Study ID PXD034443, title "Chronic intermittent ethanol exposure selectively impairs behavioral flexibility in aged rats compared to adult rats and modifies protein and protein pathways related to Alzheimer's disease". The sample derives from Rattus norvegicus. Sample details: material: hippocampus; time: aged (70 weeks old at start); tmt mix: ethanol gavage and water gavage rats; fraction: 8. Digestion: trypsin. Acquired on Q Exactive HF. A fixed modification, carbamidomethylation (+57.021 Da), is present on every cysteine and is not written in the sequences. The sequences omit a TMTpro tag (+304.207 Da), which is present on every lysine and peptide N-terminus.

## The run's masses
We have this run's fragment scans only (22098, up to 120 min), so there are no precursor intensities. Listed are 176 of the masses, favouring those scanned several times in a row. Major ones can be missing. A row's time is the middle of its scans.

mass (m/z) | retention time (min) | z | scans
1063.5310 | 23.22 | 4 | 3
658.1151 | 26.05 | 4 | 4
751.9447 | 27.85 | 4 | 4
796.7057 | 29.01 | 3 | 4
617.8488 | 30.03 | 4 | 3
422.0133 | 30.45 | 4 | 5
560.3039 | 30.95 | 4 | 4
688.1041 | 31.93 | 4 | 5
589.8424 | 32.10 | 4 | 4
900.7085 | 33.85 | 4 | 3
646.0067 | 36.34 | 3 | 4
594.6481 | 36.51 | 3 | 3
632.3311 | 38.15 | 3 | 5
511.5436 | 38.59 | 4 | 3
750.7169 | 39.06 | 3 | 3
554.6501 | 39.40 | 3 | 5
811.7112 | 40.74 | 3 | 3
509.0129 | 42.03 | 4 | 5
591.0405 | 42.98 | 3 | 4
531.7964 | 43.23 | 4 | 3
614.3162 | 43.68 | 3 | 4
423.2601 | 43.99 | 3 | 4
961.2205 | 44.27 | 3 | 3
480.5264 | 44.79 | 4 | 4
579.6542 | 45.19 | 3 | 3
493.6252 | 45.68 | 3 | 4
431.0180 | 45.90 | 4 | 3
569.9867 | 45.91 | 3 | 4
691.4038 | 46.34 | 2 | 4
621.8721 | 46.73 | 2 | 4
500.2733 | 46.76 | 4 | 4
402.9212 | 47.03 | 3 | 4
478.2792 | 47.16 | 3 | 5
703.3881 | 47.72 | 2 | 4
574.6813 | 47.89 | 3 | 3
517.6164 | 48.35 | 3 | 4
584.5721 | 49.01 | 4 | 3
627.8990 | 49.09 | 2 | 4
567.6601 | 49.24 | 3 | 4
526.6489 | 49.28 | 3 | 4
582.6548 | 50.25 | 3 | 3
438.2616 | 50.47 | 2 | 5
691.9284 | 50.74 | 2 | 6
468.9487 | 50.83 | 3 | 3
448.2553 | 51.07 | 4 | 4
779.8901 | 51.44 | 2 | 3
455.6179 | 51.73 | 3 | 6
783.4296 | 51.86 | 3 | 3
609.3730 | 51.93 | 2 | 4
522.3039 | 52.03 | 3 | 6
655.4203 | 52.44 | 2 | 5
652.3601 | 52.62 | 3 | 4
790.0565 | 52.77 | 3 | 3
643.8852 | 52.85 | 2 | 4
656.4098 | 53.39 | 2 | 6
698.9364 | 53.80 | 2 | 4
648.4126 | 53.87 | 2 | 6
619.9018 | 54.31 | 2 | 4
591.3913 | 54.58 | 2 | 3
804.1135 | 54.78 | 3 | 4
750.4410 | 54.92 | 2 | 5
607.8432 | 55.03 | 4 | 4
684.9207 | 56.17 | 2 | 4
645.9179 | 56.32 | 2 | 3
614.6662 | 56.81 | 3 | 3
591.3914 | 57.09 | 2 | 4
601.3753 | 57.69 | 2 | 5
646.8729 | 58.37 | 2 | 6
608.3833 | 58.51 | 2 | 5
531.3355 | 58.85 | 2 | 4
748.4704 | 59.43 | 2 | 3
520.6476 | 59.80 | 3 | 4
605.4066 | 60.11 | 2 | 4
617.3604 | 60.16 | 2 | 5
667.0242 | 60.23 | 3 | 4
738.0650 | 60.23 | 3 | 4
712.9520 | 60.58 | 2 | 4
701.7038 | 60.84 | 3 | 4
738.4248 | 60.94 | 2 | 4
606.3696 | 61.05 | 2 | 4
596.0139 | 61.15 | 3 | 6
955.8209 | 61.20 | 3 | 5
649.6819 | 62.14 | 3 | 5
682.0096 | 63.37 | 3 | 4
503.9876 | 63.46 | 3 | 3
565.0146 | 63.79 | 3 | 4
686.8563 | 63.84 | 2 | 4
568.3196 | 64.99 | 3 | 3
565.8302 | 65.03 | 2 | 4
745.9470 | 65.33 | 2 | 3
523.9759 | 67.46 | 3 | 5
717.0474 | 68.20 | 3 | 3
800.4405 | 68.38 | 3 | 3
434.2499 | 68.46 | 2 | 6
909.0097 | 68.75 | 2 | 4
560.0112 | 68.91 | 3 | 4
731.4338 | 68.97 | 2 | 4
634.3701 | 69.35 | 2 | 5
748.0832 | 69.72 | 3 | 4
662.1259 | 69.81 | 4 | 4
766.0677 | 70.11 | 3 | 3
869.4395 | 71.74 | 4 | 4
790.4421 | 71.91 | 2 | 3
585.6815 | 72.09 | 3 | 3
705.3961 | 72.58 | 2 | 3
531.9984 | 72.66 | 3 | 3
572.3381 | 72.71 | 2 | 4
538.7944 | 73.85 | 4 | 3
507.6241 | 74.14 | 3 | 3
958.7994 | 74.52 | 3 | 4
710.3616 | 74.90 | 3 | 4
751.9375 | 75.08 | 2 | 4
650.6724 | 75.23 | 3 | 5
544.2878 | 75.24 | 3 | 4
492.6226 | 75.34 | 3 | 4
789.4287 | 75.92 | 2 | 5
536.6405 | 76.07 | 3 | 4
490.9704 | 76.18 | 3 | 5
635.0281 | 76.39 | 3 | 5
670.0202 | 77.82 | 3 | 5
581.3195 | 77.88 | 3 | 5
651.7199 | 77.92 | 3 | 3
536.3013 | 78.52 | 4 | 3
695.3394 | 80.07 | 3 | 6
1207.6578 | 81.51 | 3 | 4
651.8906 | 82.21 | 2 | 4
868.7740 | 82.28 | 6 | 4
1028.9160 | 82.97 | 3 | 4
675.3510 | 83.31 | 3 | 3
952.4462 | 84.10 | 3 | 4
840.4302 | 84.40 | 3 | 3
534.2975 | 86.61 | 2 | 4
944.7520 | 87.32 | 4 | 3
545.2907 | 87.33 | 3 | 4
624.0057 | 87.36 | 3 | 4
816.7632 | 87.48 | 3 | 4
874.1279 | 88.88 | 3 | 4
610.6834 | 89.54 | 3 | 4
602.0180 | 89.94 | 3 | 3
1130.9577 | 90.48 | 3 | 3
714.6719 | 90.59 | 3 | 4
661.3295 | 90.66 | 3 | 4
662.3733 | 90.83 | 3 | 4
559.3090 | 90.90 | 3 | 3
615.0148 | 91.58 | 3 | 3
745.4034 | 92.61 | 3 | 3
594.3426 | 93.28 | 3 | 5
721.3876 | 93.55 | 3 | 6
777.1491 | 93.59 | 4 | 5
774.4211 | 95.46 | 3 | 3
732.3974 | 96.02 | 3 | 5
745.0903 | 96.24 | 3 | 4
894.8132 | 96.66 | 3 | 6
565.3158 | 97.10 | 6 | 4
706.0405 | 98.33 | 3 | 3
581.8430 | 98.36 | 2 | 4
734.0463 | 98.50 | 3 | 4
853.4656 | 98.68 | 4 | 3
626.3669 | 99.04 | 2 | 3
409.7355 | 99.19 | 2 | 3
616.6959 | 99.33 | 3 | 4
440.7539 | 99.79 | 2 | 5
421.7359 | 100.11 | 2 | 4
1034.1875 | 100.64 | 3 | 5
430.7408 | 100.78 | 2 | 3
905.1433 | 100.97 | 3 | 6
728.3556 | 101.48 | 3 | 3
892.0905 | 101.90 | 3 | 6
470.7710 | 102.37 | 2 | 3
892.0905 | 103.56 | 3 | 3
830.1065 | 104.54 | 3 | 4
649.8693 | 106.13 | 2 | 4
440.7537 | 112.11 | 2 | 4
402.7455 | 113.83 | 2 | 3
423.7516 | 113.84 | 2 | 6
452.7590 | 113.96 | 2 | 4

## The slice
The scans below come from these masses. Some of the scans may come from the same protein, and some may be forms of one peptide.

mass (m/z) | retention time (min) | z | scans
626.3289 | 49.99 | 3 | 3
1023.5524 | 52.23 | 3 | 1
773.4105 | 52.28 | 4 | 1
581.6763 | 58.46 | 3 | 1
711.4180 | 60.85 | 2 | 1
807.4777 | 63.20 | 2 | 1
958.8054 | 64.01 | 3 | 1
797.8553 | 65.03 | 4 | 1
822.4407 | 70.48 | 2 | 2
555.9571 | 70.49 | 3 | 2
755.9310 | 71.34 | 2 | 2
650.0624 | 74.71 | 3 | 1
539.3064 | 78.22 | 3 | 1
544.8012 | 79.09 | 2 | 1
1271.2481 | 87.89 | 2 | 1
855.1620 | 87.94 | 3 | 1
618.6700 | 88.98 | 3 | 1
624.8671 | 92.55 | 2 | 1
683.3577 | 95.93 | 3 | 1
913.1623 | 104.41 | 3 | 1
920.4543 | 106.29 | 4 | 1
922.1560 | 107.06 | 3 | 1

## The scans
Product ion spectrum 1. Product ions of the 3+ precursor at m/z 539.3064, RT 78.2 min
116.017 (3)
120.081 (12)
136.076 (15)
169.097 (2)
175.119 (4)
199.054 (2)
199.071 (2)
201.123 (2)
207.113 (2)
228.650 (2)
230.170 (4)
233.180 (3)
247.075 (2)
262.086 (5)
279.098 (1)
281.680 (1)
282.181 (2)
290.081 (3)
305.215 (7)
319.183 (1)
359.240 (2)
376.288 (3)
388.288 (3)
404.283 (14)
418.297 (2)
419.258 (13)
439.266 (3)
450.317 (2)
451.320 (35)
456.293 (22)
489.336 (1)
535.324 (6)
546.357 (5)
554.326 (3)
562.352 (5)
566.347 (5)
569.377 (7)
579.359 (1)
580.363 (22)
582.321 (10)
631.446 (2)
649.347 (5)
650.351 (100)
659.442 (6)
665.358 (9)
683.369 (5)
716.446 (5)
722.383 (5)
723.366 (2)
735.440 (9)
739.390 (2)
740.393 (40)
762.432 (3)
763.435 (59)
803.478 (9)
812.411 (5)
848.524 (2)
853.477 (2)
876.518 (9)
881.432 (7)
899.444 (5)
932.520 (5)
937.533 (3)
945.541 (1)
Peptide matches:
#1 VMDLICEK (99%)
From: Ankyrin repeat and MYND domain-containing protein 2 (Ankmy2, A0A0G2K8N6)
Fragment ions: 451.320 is y1, 580.363 is y2, 740.393 is y3, 853.477 is y4, 404.283 is b1, 535.324 is b2, 650.351 is b3, 763.435 is b4, 876.518 is b5, 562.352 is y2-H2O, 281.680 is y2-H2O++, 722.383 is y3-H2O, 723.366 is y3-NH3, 376.288 is a1, 735.440 is a4, 848.524 is a5, 247.075 is int MD, 262.086 is int CE-CO, 290.081 is int CE, 305.215 is whole tag

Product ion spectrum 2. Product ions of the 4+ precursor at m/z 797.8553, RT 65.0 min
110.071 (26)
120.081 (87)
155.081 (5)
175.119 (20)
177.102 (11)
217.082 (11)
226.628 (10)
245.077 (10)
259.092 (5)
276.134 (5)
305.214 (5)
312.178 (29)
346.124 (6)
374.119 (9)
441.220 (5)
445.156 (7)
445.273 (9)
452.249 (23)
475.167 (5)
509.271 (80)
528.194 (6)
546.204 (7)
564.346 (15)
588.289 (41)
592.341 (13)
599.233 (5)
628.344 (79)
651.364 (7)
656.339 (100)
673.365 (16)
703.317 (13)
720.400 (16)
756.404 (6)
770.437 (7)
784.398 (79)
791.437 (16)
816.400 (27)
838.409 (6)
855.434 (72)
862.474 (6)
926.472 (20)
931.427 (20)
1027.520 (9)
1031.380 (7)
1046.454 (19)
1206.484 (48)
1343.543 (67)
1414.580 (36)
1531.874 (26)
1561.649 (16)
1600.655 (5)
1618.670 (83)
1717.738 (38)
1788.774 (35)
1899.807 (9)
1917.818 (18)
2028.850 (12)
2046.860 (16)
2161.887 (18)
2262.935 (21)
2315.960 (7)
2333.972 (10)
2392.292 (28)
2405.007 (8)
Peptide matches:
#1 M[+15.9949]GFQAATDEEAVGFAHCDDLDFEHR (99%)
From: Vesicular inhibitory amino acid transporter (Slc32a1, O35458)
Fragment ions: 175.119 is y1, 312.178 is y2, 441.220 is y3, 588.289 is y4, 703.317 is y5, 816.400 is y6, 931.427 is y7, 1046.454 is y8, 1206.484 is y9, 1343.543 is y10, 1414.580 is y11, 1561.649 is y12, 1618.670 is y13, 1717.738 is y14, 1788.774 is y15, 1917.818 is y16, 2046.860 is y17, 2161.887 is y18, 2262.935 is y19, 2333.972 is y20, 2405.007 is y21, 452.249 is b1, 509.271 is b2, 656.339 is b3, 784.398 is b4, 855.434 is b5, 926.472 is b6, 1027.520 is b7, 1600.655 is y13-H2O, 1899.807 is y16-H2O, 2028.850 is y17-H2O, 2315.960 is y20-H2O, 445.273 is b2-CH4SO, 592.341 is b3-CH4SO, 720.400 is b4-CH4SO, 791.437 is b5-CH4SO, 838.409 is b5-NH3, 862.474 is b6-CH4SO, 628.344 is a3, 756.404 is a4, 217.082 is int TD, 245.077 is int DE, 259.092 is int EE, 276.134 is int FQ, 346.124 is int TDE, 374.119 is int DEE, 445.156 is int DEEA, 475.167 is int TDEE, 110.071 is imm. H, 120.081 is imm. F, 305.214 is whole tag

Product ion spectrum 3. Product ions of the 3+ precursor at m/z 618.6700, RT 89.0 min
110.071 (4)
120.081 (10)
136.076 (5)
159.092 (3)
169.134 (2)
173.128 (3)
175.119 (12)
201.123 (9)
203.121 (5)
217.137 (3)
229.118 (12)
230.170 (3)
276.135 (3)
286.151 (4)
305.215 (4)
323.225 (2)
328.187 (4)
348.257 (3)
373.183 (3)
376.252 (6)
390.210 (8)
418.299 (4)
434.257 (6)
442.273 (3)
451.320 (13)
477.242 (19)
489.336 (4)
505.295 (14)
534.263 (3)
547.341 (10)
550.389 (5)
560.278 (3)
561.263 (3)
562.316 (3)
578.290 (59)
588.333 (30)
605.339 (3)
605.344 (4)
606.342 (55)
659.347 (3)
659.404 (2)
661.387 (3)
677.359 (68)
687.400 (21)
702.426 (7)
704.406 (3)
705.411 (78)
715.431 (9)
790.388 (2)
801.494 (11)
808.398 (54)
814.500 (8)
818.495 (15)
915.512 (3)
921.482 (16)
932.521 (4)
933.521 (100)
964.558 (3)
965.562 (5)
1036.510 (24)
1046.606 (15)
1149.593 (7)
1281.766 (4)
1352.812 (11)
Peptide matches:
#1 AETVLDLMVTSSQR (99%)
From: RCG45481, isoform CRA_a (Asb6, A6JU06)
Fragment ions: 175.119 is y1, 390.210 is y3, 477.242 is y4, 578.290 is y5, 677.359 is y6, 808.398 is y7, 921.482 is y8, 1036.510 is y9, 1149.593 is y10, 376.252 is b1, 505.295 is b2, 606.342 is b3, 705.411 is b4, 818.495 is b5, 933.521 is b6, 1046.606 is b7, 286.151 is y2-NH3, 373.183 is y3-NH3, 560.278 is y5-H2O, 561.263 is y5-NH3, 659.347 is y6-H2O, 790.388 is y7-H2O, 588.333 is b3-H2O, 687.400 is b4-H2O, 915.512 is b6-H2O, 348.257 is a1, 173.128 is int TV-CO, 201.123 is int TV, 229.118 is int LD, 328.187 is int VLD, 305.215 is whole tag

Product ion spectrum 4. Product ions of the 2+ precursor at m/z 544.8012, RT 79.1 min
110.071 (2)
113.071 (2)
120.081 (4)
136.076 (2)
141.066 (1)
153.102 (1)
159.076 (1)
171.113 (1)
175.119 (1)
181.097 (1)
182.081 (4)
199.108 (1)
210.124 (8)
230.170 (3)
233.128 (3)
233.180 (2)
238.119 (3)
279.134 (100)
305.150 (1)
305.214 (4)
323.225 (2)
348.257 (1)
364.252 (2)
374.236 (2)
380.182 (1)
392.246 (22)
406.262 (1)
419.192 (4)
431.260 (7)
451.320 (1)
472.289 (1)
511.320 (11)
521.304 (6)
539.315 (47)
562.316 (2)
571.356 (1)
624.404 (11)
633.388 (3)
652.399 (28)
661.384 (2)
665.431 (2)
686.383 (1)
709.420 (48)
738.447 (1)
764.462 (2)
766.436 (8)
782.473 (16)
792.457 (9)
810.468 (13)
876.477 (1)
Peptide matches:
#1 SFIGTPY (99%)
From: Mitogen-activated protein kinase kinase kinase kinase 3 (Map4k3, Q924I2) (or a close relative)
Fragment ions: 182.081 is y1, 279.134 is y2, 380.182 is y3, 392.246 is b1, 539.315 is b2, 652.399 is b3, 709.420 is b4, 810.468 is b5, 419.192 is y4-H2O, 521.304 is b2-H2O, 792.457 is b5-H2O, 364.252 is a1, 511.320 is a2, 624.404 is a3, 782.473 is a5, 141.066 is int GT-H2O, 159.076 is int GT, 171.113 is int IG, 181.097 is int TP-H2O, 199.108 is int TP, 120.081 is imm. F, 136.076 is imm. Y, 305.214 is whole tag

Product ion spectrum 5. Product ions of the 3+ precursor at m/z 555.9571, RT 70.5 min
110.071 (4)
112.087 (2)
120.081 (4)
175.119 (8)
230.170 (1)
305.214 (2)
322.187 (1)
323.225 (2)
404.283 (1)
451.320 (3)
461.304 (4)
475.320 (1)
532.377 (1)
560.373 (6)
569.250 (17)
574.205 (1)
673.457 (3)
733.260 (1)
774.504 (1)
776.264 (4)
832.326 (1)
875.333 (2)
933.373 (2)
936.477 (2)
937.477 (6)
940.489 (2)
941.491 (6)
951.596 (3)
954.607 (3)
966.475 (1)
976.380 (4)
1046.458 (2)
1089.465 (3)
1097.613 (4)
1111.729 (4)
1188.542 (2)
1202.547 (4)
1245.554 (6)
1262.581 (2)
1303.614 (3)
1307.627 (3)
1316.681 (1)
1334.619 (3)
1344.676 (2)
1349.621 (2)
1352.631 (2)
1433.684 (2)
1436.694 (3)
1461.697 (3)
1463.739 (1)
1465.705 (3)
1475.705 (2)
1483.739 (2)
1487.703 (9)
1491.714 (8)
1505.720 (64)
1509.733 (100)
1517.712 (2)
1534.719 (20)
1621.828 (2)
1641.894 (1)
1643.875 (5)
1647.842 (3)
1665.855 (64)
Peptide matches:
#1 VGVLTVSDSCFR plus a sodium ion in place of a proton (+21.982 Da), site not determined (90%)
From: Gephyrin (Gphn, Q03555)
Fragment ions: 175.119 is y1, 322.187 is y2, 569.250 is y4, 1262.581 is y11, 404.283 is b1, 461.304 is b2, 560.373 is b3, 673.457 is b4, 774.504 is b5, 1097.613 is b8, 1344.676 is b10, 776.264 is y6-NH3, 875.333 is y7-NH3, 976.380 is y8-NH3, 1089.465 is y9-NH3, 1188.542 is y10-NH3, 1245.554 is y11-NH3, 532.377 is a3, 1316.681 is a10, 1665.855 is precursor, 112.087 is imm. R-NH3, 120.081 is imm. F, 305.214 is whole tag

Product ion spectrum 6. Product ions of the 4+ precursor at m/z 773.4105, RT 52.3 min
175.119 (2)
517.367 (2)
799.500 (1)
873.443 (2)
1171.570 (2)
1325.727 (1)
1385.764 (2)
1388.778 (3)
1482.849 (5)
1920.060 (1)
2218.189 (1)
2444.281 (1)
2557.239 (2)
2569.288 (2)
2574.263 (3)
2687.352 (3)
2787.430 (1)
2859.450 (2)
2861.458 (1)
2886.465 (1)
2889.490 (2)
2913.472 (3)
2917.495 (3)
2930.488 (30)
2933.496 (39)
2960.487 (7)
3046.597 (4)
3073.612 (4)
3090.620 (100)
Peptide matches: none found

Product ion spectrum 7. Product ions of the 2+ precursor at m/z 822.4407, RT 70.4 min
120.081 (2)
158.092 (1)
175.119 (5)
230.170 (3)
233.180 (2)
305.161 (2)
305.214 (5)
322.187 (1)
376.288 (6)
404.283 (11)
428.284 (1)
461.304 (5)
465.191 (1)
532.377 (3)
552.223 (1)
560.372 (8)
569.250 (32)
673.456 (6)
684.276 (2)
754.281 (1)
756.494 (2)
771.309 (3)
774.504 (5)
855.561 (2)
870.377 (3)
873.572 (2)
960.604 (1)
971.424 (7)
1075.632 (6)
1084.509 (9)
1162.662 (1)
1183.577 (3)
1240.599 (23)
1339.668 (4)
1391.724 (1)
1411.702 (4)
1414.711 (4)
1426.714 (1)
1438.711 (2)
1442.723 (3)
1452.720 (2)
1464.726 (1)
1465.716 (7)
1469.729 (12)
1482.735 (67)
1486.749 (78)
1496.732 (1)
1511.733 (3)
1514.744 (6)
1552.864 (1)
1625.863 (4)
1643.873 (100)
Relative to scan 5, the neutral mass is about 21.98 Da lighter. Recurring here: that scan's b1, b2, b3, b4, b5, y1, y2 and y4. Moved by the same mass: scan 5's b8 to 1075.632, y11 to 1240.599.
Peptide matches:
#1 VGVLTVSDSCFR (99%)
From: Gephyrin (Gphn, Q03555)
Fragment ions: 175.119 is y1, 322.187 is y2, 569.250 is y4, 684.276 is y5, 771.309 is y6, 870.377 is y7, 971.424 is y8, 1084.509 is y9, 1183.577 is y10, 1240.599 is y11, 404.283 is b1, 461.304 is b2, 560.372 is b3, 673.456 is b4, 774.504 is b5, 873.572 is b6, 960.604 is b7, 1075.632 is b8, 1162.662 is b9, 158.092 is y1-NH3, 305.161 is y2-NH3, 465.191 is y3-NH3, 552.223 is y4-NH3, 754.281 is y6-NH3, 756.494 is b5-H2O, 855.561 is b6-H2O, 376.288 is a1, 532.377 is a3, 1643.873 is precursor, 120.081 is imm. F, 305.214 is whole tag

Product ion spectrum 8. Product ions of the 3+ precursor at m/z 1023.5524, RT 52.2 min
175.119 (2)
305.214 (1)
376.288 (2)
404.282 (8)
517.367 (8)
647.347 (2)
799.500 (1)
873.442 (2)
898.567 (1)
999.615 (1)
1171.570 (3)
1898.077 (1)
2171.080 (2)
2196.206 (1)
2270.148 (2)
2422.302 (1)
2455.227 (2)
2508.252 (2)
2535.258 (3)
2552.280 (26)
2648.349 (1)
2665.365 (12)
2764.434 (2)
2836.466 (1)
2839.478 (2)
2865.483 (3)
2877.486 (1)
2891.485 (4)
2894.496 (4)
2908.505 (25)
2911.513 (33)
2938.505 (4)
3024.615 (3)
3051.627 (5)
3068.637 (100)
Peptide matches:
#1 VLPGQVTLQSQASQRPSNPEAATTQR (90%)
From: BTB/POZ domain-containing protein 8 (Btbd8, D4A0X3)
Fragment ions: 175.119 is y1, 647.347 is y6, 873.442 is y8, 1171.570 is y11, 2171.080 is y20, 2270.148 is y21, 2455.227 is y23, 2552.280 is y24, 2665.365 is y25, 404.282 is b1, 517.367 is b2, 799.500 is b5, 898.567 is b6, 999.615 is b7, 1898.077 is b15, 2196.206 is b18, 2422.302 is b20, 2535.258 is y24-NH3, 2877.486 is b25-NH3, 376.288 is a1, 3068.637 is precursor, 305.214 is whole tag

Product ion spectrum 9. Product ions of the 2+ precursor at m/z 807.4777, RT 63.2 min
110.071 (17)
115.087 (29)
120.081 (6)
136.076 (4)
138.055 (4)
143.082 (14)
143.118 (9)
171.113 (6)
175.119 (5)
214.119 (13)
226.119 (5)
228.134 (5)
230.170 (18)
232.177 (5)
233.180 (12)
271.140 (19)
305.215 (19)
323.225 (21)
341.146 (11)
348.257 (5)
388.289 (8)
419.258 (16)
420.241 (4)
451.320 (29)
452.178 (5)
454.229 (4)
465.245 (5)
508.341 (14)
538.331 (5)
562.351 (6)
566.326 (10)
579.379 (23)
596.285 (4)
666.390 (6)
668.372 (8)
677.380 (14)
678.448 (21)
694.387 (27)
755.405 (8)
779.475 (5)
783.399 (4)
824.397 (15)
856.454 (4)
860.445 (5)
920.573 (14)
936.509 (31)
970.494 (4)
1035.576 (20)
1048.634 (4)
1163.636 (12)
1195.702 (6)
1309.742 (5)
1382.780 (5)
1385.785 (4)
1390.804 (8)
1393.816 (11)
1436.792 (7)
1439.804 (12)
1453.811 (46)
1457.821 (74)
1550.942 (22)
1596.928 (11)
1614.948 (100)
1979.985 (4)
Peptide matches:
#1 NFQIEVQK (99%)
From: Tyrosine-protein kinase (Jak1, A6JRN2)
Fragment ions: 451.320 is y1, 579.379 is y2, 678.448 is y3, 920.573 is y5, 1048.634 is y6, 1195.702 is y7, 419.258 is b1, 566.326 is b2, 694.387 is b3, 936.509 is b5, 1035.576 is b6, 1163.636 is b7, 562.351 is y2-NH3, 538.331 is a2, 666.390 is a3, 120.081 is imm. F, 305.215 is whole tag

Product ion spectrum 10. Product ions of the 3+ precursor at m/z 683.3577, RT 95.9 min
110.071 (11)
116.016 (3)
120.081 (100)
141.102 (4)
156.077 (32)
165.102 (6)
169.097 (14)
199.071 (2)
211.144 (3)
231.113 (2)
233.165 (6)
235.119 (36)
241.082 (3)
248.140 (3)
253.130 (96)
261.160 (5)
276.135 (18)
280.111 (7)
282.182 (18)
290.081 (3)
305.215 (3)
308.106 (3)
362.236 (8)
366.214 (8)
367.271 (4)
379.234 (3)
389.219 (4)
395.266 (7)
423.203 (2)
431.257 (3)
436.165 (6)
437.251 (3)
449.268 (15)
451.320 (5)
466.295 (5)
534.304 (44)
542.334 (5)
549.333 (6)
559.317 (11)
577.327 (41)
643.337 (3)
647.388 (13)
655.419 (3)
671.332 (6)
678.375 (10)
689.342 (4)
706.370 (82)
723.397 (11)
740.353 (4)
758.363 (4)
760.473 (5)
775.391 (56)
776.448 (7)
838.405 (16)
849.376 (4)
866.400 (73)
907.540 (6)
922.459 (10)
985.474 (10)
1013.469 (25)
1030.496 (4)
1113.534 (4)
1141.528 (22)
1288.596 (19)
Peptide matches:
#1 GSQECFQFILPALPH (99%)
From: Gephyrin (Gphn, Q03555)
Fragment ions: 156.077 is y1, 253.130 is y2, 366.214 is y3, 437.251 is y4, 534.304 is y5, 647.388 is y6, 760.473 is y7, 907.540 is y8, 362.236 is b1, 449.268 is b2, 577.327 is b3, 706.370 is b4, 866.400 is b5, 1013.469 is b6, 1141.528 is b7, 1288.596 is b8, 235.119 is y2-H2O, 431.257 is b2-H2O, 559.317 is b3-H2O, 689.342 is b4-NH3, 849.376 is b5-NH3, 549.333 is a3, 678.375 is a4, 838.405 is a5, 985.474 is a6, 1113.534 is a7, 141.102 is int PA-CO, 169.097 is int PA, 211.144 is int LP, 233.165 is int FI-CO, 248.140 is int FQ-CO, 261.160 is int FI, 276.135 is int FQ, 280.111 is int CF-CO, 282.182 is int LPA, 290.081 is int EC, 308.106 is int CF, 379.234 is int PALP, 389.219 is int QFI, 395.266 is int ILPA, 423.203 is int FQF, 436.165 is int CFQ, 110.071 is imm. H, 120.081 is imm. F, 305.215 is whole tag

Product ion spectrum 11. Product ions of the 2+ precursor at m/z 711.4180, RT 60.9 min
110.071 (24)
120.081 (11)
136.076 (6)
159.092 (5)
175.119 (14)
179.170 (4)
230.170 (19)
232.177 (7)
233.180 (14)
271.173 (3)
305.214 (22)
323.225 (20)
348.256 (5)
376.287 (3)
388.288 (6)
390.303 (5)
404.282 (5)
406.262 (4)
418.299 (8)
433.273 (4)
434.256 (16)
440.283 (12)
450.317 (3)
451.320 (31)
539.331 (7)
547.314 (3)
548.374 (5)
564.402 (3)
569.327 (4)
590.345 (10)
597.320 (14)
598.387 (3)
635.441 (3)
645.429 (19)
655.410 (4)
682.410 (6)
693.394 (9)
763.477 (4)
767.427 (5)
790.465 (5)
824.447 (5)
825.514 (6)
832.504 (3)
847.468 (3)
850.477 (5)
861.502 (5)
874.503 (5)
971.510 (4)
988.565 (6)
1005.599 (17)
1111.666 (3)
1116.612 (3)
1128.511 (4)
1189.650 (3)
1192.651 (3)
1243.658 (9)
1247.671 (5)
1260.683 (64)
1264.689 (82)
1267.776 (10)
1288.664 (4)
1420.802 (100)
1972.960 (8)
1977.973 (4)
Peptide matches:
#1 EYIGGFK (99%)
From: Endonuclease/exonuclease/phosphatase family domain-containing protein 1 (Eepd1, Q5XI74)
Fragment ions: 451.320 is y1, 598.387 is y2, 655.410 is y3, 825.514 is y5, 434.256 is b1, 597.320 is b2, 767.427 is b4, 824.447 is b5, 971.510 is b6, 406.262 is a1, 569.327 is a2, 682.410 is a3, 120.081 is imm. F, 136.076 is imm. Y, 305.214 is whole tag

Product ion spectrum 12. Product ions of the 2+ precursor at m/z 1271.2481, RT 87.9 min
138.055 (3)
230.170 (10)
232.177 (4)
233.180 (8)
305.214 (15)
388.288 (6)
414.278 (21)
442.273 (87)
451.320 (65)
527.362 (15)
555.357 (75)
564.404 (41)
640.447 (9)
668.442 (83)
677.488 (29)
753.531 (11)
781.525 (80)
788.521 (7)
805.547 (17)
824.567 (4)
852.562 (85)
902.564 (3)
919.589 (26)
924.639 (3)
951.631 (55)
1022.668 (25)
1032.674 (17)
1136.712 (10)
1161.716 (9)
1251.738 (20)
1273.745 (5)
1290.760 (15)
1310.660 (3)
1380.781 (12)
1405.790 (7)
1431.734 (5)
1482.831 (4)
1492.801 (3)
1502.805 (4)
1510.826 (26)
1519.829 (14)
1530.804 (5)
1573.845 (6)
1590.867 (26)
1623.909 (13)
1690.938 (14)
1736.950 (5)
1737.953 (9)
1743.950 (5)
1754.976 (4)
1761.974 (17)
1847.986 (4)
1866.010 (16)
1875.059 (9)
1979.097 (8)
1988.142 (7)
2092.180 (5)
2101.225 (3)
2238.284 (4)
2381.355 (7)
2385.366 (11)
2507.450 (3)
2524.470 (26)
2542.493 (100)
Peptide matches:
#1 HILLAVANDEELNQLLK (99%)
From: Core histone macro-H2A.1 (Macroh2a1, Q02874)
Fragment ions: 451.320 is y1, 564.404 is y2, 677.488 is y3, 805.547 is y4, 919.589 is y5, 1032.674 is y6, 1161.716 is y7, 1290.760 is y8, 1405.790 is y9, 1519.829 is y10, 1590.867 is y11, 442.273 is b1, 555.357 is b2, 668.442 is b3, 781.525 is b4, 852.562 is b5, 951.631 is b6, 1022.668 is b7, 1136.712 is b8, 1251.738 is b9, 1380.781 is b10, 1736.950 is b13, 788.521 is y4-NH3, 902.564 is y5-NH3, 1502.805 is y10-NH3, 1573.845 is y11-NH3, 1743.950 is y13-NH3, 1492.801 is b11-NH3, 1847.986 is b14-NH3, 414.278 is a1, 527.362 is a2, 640.447 is a3, 753.531 is a4, 824.567 is a5, 305.214 is whole tag, 1737.953 is b13 13C

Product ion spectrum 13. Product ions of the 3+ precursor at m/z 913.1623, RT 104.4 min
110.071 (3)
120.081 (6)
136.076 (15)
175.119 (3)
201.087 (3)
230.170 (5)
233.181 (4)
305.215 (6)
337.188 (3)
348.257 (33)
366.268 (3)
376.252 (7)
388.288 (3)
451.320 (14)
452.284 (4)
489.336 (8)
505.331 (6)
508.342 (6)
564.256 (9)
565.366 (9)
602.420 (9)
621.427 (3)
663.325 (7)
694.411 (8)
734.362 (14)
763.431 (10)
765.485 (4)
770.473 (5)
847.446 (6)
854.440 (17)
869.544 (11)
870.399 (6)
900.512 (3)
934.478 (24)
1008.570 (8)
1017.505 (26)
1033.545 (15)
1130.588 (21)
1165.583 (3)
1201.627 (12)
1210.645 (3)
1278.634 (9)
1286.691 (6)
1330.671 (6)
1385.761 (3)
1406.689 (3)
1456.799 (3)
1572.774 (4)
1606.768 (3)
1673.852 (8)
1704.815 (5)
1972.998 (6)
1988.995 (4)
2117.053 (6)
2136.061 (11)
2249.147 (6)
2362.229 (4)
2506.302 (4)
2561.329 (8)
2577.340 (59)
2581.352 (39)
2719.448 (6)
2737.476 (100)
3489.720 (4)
Peptide matches: no confident match

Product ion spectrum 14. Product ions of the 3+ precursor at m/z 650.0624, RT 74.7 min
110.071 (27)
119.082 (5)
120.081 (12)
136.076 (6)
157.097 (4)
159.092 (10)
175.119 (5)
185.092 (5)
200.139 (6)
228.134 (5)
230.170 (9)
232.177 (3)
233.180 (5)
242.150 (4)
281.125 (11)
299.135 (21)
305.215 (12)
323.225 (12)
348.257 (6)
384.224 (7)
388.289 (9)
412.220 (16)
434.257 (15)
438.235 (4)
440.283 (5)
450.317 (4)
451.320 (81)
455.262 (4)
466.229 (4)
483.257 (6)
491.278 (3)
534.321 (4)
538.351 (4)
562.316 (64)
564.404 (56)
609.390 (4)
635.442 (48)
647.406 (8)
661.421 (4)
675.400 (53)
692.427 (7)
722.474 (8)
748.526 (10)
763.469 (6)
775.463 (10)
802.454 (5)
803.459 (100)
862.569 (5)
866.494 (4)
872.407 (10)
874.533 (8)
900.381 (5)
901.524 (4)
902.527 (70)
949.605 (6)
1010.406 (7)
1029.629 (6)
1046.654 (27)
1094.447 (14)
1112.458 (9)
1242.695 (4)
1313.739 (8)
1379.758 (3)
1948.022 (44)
Peptide matches:
#1 EQIQVPSNLALK (99%)
From: small monomeric GTPase (Rab33a, D3ZCU8)
Fragment ions: 451.320 is y1, 564.404 is y2, 635.442 is y3, 748.526 is y4, 862.569 is y5, 949.605 is y6, 1046.654 is y7, 434.257 is b1, 562.316 is b2, 675.400 is b3, 803.459 is b4, 902.527 is b5, 1313.739 is b9, 1029.629 is y7-NH3, 534.321 is a2, 647.406 is a3, 775.463 is a4, 874.533 is a5, 157.097 is int PS-CO, 185.092 is int PS, 200.139 is int QV-CO, 228.134 is int QV, 242.150 is int QI, 281.125 is int PSN-H2O, 299.135 is int PSN, 412.220 is int QVPS, 483.257 is int PSNLA, 305.215 is whole tag

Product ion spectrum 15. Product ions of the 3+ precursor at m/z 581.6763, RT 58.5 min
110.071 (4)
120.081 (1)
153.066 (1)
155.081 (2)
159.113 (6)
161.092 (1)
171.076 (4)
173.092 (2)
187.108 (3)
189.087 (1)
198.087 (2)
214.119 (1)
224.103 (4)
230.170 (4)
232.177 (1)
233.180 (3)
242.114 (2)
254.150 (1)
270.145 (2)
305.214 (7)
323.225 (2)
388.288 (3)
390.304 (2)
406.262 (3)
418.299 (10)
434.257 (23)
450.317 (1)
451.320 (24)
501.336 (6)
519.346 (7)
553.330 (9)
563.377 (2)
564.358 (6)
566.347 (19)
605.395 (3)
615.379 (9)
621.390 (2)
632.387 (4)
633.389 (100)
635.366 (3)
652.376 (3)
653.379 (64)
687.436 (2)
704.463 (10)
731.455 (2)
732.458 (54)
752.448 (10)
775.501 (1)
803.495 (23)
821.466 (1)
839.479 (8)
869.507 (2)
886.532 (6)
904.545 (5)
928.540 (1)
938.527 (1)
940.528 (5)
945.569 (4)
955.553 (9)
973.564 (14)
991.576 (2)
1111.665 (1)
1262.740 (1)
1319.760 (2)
Peptide matches:
#1 LTNVATSVSN[+0.9840]K (99%)
From: Vesicular inhibitory amino acid transporter (Slc32a1, O35458)
Fragment ions: 451.320 is y1, 566.347 is y2, 653.379 is y3, 752.448 is y4, 839.479 is y5, 940.528 is y6, 418.299 is b1, 519.346 is b2, 633.389 is b3, 732.458 is b4, 803.495 is b5, 904.545 is b6, 991.576 is b7, 635.366 is y3-H2O, 821.466 is y5-H2O, 501.336 is b2-H2O, 615.379 is b3-H2O, 886.532 is b6-H2O, 973.564 is b7-H2O, 390.304 is a1, 605.395 is a3, 704.463 is a4, 775.501 is a5, 155.081 is int AT-H2O, 159.113 is int SV-CO, 161.092 is int TS-CO, 171.076 is int TS-H2O, 173.092 is int AT, 187.108 is int SV, 189.087 is int TS, 214.119 is int NV, 305.214 is whole tag

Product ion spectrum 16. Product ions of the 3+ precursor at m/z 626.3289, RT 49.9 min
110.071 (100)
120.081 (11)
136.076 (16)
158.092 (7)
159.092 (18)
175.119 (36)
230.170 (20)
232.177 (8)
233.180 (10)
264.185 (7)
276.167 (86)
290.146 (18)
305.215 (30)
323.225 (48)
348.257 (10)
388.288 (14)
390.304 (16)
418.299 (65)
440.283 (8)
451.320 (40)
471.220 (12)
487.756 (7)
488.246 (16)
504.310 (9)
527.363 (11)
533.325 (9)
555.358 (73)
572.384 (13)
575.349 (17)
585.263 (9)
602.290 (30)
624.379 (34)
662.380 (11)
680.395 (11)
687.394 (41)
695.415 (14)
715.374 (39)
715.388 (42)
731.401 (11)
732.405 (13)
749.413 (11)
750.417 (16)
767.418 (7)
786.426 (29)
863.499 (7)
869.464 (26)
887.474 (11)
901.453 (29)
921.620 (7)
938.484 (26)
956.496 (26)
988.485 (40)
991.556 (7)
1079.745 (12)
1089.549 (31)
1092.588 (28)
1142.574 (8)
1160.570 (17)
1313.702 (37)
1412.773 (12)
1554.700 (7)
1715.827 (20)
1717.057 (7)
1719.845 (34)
Peptide matches:
#1 IHCATSWINPDTR isolated at M+2 (90%)
From: Mitogen-activated protein kinase kinase kinase kinase 3 (Map4k3, Q924I2)
Fragment ions: 175.119 is y1, 276.167 is y2, 488.246 is y4, 602.290 is y5, 715.374 is y6, 901.453 is y7, 988.485 is y8, 418.299 is b1, 555.358 is b2, 715.388 is b3, 786.426 is b4, 887.474 is b5, 487.756 is b6++, 158.092 is y1-NH3, 471.220 is y4-NH3, 585.263 is y5-NH3, 869.464 is b5-H2O, 956.496 is b6-H2O, 1142.574 is b7-H2O, 390.304 is a1, 527.363 is a2, 687.394 is a3, 110.071 is imm. H, 159.092 is imm. W, 305.215 is whole tag

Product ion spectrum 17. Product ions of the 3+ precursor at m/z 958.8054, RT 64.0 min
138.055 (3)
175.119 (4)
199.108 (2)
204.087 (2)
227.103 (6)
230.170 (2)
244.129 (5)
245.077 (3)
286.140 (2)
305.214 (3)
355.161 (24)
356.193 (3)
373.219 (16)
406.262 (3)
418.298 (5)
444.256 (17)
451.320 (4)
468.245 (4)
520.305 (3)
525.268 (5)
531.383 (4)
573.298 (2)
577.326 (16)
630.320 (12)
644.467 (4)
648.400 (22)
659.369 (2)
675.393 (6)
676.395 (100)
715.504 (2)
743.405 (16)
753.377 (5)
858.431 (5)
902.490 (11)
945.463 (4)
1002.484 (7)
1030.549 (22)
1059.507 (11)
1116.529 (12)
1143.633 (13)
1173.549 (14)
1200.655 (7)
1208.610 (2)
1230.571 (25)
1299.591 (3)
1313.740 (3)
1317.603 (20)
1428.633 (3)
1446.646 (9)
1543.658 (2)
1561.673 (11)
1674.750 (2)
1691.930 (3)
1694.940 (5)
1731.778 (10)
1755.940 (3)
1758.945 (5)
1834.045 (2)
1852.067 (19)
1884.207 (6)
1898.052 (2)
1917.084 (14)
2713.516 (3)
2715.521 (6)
Peptide matches:
#1 TNGVPEQIGLDESGGGGGSDLGEAPTR (99%)
From: ubiquitinyl hydrolase 1 (Usp11, A0A8L2QN44)
Fragment ions: 175.119 is y1, 373.219 is y3, 444.256 is y4, 573.298 is y5, 630.320 is y6, 743.405 is y7, 858.431 is y8, 945.463 is y9, 1002.484 is y10, 1059.507 is y11, 1116.529 is y12, 1173.549 is y13, 1230.571 is y14, 1317.603 is y15, 1446.646 is y16, 1561.673 is y17, 1674.750 is y18, 1731.778 is y19, 406.262 is b1, 520.305 is b2, 577.326 is b3, 676.395 is b4, 902.490 is b6, 1030.549 is b7, 1143.633 is b8, 1200.655 is b9, 1313.740 is b10, 356.193 is y3-NH3, 1299.591 is y15-H2O, 1428.633 is y16-H2O, 1543.658 is y17-H2O, 659.369 is b4-NH3, 648.400 is a4, 199.108 is int PT, 227.103 is int PE, 245.077 is int DE, 286.140 is int GLD, 355.161 is int PEQ, 468.245 is int PEQI, 525.268 is int PEQIG, 305.214 is whole tag

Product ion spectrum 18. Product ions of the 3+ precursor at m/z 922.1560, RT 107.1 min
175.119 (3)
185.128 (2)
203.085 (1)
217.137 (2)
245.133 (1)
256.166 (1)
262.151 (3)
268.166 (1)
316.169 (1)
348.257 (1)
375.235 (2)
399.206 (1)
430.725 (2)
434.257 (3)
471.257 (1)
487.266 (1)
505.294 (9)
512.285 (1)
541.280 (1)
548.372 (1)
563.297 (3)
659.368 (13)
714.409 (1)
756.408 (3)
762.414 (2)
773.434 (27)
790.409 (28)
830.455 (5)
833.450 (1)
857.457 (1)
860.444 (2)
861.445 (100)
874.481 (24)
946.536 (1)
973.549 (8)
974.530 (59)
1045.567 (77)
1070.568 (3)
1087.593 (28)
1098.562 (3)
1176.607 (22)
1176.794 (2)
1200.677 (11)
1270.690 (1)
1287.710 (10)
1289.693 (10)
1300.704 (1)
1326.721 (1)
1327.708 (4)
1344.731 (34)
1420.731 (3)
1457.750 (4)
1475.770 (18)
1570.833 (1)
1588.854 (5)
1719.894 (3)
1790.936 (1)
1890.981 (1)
Peptide matches:
#1 EAPGMALAMLMGSLNVTPLGMLSR (99%)
From: Gephyrin (Gphn, Q03555)
Fragment ions: 175.119 is y1, 262.151 is y2, 375.235 is y3, 563.297 is y5, 773.434 is y7, 874.481 is y8, 973.549 is y9, 1087.593 is y10, 1200.677 is y11, 1287.710 is y12, 1344.731 is y13, 1475.770 is y14, 1588.854 is y15, 1719.894 is y16, 860.444 is y16++, 1790.936 is y17, 434.257 is b1, 505.294 is b2, 659.368 is b4, 790.409 is b5, 861.445 is b6, 974.530 is b7, 1045.567 is b8, 1176.607 is b9, 1289.693 is b10, 1420.731 is b11, 1890.981 is b16, 756.408 is y7-NH3, 857.457 is y8-NH3, 1070.568 is y10-NH3, 1270.690 is y12-NH3, 1326.721 is y13-H2O, 1327.708 is y13-NH3, 1457.750 is y14-H2O, 1570.833 is y15-H2O, 762.414 is a5, 833.450 is a6, 946.536 is a7, 185.128 is int AL, 203.085 is int MA, 217.137 is int ML-CO, 245.133 is int ML, 256.166 is int ALA, 268.166 is int PLG, 316.169 is int MAL, 399.206 is int PLGM, 541.280 is int PGMALA

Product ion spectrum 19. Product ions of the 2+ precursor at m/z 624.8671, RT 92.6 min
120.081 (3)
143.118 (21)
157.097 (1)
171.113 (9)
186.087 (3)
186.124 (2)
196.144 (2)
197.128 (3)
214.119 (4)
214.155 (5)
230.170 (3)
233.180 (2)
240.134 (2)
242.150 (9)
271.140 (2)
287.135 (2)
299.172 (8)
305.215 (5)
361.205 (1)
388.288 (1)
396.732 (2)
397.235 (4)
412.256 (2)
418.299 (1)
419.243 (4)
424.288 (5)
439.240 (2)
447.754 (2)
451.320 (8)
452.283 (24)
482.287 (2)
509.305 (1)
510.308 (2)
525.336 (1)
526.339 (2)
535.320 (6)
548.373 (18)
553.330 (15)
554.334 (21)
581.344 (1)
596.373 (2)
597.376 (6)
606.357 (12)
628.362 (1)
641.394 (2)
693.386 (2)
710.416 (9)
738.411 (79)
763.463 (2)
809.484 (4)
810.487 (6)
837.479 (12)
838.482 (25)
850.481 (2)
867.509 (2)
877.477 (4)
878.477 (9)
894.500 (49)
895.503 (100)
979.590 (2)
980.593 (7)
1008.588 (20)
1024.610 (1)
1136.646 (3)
Peptide matches: unknown

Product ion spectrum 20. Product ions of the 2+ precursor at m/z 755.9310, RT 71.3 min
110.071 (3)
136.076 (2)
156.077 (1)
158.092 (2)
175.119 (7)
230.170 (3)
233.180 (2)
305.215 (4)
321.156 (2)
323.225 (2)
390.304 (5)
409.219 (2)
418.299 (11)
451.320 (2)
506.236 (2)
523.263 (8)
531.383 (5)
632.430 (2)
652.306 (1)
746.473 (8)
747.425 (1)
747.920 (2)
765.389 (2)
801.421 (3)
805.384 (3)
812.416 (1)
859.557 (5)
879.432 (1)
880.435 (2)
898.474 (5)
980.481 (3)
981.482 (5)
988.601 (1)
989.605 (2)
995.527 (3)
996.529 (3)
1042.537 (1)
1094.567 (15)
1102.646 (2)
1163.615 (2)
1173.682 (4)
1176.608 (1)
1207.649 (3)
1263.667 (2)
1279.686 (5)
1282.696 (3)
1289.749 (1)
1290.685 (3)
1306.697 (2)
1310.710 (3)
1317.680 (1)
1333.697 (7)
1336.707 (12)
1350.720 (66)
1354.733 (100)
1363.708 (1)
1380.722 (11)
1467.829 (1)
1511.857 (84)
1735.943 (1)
Peptide matches:
#1 IITNLENAYR (99%)
From: Beta-hexosaminidase subunit beta (Hexb, Q6AXR4)
Fragment ions: 175.119 is y1, 409.219 is y3, 523.263 is y4, 652.306 is y5, 765.389 is y6, 879.432 is y7, 980.481 is y8, 418.299 is b1, 531.383 is b2, 632.430 is b3, 746.473 is b4, 859.557 is b5, 988.601 is b6, 1102.646 is b7, 1173.682 is b8, 158.092 is y1-NH3, 321.156 is y2-NH3, 506.236 is y4-NH3, 390.304 is a1, 747.425 is precursor-NH3++, 136.076 is imm. Y, 305.215 is whole tag, 747.920 is precursor-NH3++ 13C

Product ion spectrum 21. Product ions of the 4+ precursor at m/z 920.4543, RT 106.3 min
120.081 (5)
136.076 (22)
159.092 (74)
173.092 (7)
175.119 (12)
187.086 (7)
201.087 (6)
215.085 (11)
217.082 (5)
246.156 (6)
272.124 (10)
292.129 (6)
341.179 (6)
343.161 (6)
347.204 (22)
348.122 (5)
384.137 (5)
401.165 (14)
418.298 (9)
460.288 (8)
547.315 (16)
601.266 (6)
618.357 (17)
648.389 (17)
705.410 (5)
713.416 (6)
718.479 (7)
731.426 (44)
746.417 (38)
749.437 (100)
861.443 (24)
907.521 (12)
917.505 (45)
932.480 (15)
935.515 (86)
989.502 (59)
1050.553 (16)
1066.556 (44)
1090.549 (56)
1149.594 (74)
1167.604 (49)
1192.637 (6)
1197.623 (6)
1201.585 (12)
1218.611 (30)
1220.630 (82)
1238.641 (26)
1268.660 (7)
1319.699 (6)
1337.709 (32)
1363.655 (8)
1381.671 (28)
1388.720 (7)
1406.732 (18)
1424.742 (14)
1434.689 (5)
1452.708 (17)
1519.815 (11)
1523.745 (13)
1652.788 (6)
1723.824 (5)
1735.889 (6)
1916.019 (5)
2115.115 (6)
Peptide matches:
#1 LETTWMTAVSLSEMAAEAAYQTGADQASITAR (99%)
From: Diablo IAP-binding mitochondrial protein (Diablol1, D4A7Z5)
Fragment ions: 175.119 is y1, 246.156 is y2, 347.204 is y3, 460.288 is y4, 547.315 is y5, 618.357 is y6, 746.417 is y7, 861.443 is y8, 932.480 is y9, 989.502 is y10, 1090.549 is y11, 1218.611 is y12, 1381.671 is y13, 1452.708 is y14, 1523.745 is y15, 1652.788 is y16, 1723.824 is y17, 418.298 is b1, 648.389 is b3, 749.437 is b4, 935.515 is b5, 1066.556 is b6, 1167.604 is b7, 1238.641 is b8, 1337.709 is b9, 1424.742 is b10, 1201.585 is y12-NH3, 1363.655 is y13-H2O, 1434.689 is y14-H2O, 731.426 is b4-H2O, 917.505 is b5-H2O, 1149.594 is b7-H2O, 1220.630 is b8-H2O, 1319.699 is b9-H2O, 1406.732 is b10-H2O, 1519.815 is b11-H2O, 1735.889 is b13-H2O, 907.521 is a5, 173.092 is int TA, 201.087 is int AE, 217.082 is int SE, 272.124 is int AAE, 292.129 is int YQ, 343.161 is int AAEA, 348.122 is int SEM, 136.076 is imm. Y, 159.092 is imm. W

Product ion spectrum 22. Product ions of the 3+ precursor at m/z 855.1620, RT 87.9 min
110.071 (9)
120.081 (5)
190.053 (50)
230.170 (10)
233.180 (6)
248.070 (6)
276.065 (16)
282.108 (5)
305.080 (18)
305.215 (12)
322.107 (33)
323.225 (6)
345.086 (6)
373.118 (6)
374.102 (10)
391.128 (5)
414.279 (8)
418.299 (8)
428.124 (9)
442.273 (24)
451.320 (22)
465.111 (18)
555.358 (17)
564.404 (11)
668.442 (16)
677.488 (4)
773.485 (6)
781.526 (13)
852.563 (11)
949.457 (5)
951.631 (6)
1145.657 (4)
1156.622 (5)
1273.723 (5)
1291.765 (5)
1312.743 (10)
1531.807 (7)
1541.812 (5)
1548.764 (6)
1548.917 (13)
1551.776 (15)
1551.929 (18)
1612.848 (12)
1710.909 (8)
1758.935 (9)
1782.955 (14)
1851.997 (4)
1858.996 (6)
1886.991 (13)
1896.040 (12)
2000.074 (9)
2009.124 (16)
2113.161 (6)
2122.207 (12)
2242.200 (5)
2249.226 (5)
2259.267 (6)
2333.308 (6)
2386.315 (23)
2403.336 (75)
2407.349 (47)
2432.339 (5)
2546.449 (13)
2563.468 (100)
Against scan 12, the neutral mass is about 21.98 Da heavier. The peaks in common include that scan's b2, b3, b4, b5, b6, y1, y2 and y3. Moved by the same mass: scan 12's b13 to 1758.935, y8 to 1312.743, y10 to 1541.812, y11 to 1612.848.
Peptide matches:
#1 HILLAVANDEELNQLLK + a sodium ion in place of a proton (+21.982 Da) (site open) (90%)
From: Core histone macro-H2A.1 (Macroh2a1, Q02874)
Fragment ions: 451.320 is y1, 564.404 is y2, 677.488 is y3, 1312.743 is y8, 1541.812 is y10, 1612.848 is y11, 1782.955 is y13, 1896.040 is y14, 2009.124 is y15, 2122.207 is y16, 442.273 is b1, 555.358 is b2, 668.442 is b3, 781.526 is b4, 852.563 is b5, 951.631 is b6, 1531.807 is b11, 1758.935 is b13, 1886.991 is b14, 2000.074 is b15, 2113.161 is b16, 414.279 is a1, 1858.996 is a14, 2563.468 is precursor, 110.071 is imm. H, 305.215 is whole tag

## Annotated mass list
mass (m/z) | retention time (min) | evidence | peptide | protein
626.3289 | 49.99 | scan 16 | IHCATSWINPDTR isolated at M+2 | Map4k3
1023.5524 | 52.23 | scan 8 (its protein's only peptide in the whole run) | VLPGQVTLQSQASQRPSNPEAATTQR | Btbd8 (rests on one peptide)
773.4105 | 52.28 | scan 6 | not assigned | -
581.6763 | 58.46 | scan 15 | LTNVATSVSN[+0.9840]K | Slc32a1
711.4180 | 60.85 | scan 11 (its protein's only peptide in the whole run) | EYIGGFK | Eepd1 (rests on one peptide)
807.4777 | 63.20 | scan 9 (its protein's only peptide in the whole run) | NFQIEVQK | Jak1 (rests on one peptide)
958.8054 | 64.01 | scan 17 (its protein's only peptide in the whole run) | TNGVPEQIGLDESGGGGGSDLGEAPTR | Usp11 (rests on one peptide)
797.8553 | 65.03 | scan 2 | M[+15.9949]GFQAATDEEAVGFAHCDDLDFEHR | Slc32a1
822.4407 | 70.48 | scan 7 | VGVLTVSDSCFR | Gphn
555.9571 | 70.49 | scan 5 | VGVLTVSDSCFR with a sodium ion in place of a proton (+21.982 Da) (unlocalised) | Gphn
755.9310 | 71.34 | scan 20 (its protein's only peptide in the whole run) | IITNLENAYR | Hexb (rests on one peptide)
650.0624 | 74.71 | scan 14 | EQIQVPSNLALK | Rab33a
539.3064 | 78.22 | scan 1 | VMDLICEK | Ankmy2
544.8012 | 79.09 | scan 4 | SFIGTPY | Map4k3 (or a close relative)
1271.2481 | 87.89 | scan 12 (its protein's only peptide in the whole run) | HILLAVANDEELNQLLK | Macroh2a1 (rests on one peptide)
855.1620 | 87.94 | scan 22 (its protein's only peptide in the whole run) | HILLAVANDEELNQLLK with a sodium ion in place of a proton (+21.982 Da) (unlocalised) | Macroh2a1 (rests on one peptide)
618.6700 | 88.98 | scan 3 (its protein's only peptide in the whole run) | AETVLDLMVTSSQR | Asb6 (rests on one peptide)
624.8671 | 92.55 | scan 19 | not assigned | -
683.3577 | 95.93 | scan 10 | GSQECFQFILPALPH | Gphn
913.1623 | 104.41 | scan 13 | not assigned | -
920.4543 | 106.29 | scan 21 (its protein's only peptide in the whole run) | LETTWMTAVSLSEMAAEAAYQTGADQASITAR | Diablol1 (rests on one peptide)
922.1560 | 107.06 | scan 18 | EAPGMALAMLMGSLNVTPLGMLSR | Gphn

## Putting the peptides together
- Scans 2 and 15: 2 peptides of Vesicular inhibitory amino acid transporter (Slc32a1, O35458). These scans cover residues 9-19 and 31-55 of its 525 residues.
- Scans 4 and 16: 2 peptides of Mitogen-activated protein kinase kinase kinase kinase 3 (Map4k3, Q924I2). These scans cover residues 170-176 and 538-550 of its 873 residues. 1 of the peptides could also come from a close relative.
- Scans 5, 7, 10 and 18: 3 peptides of Gephyrin (Gphn, Q03555). These scans cover residues 17-28, 120-143 and 163-177 of its 768 residues.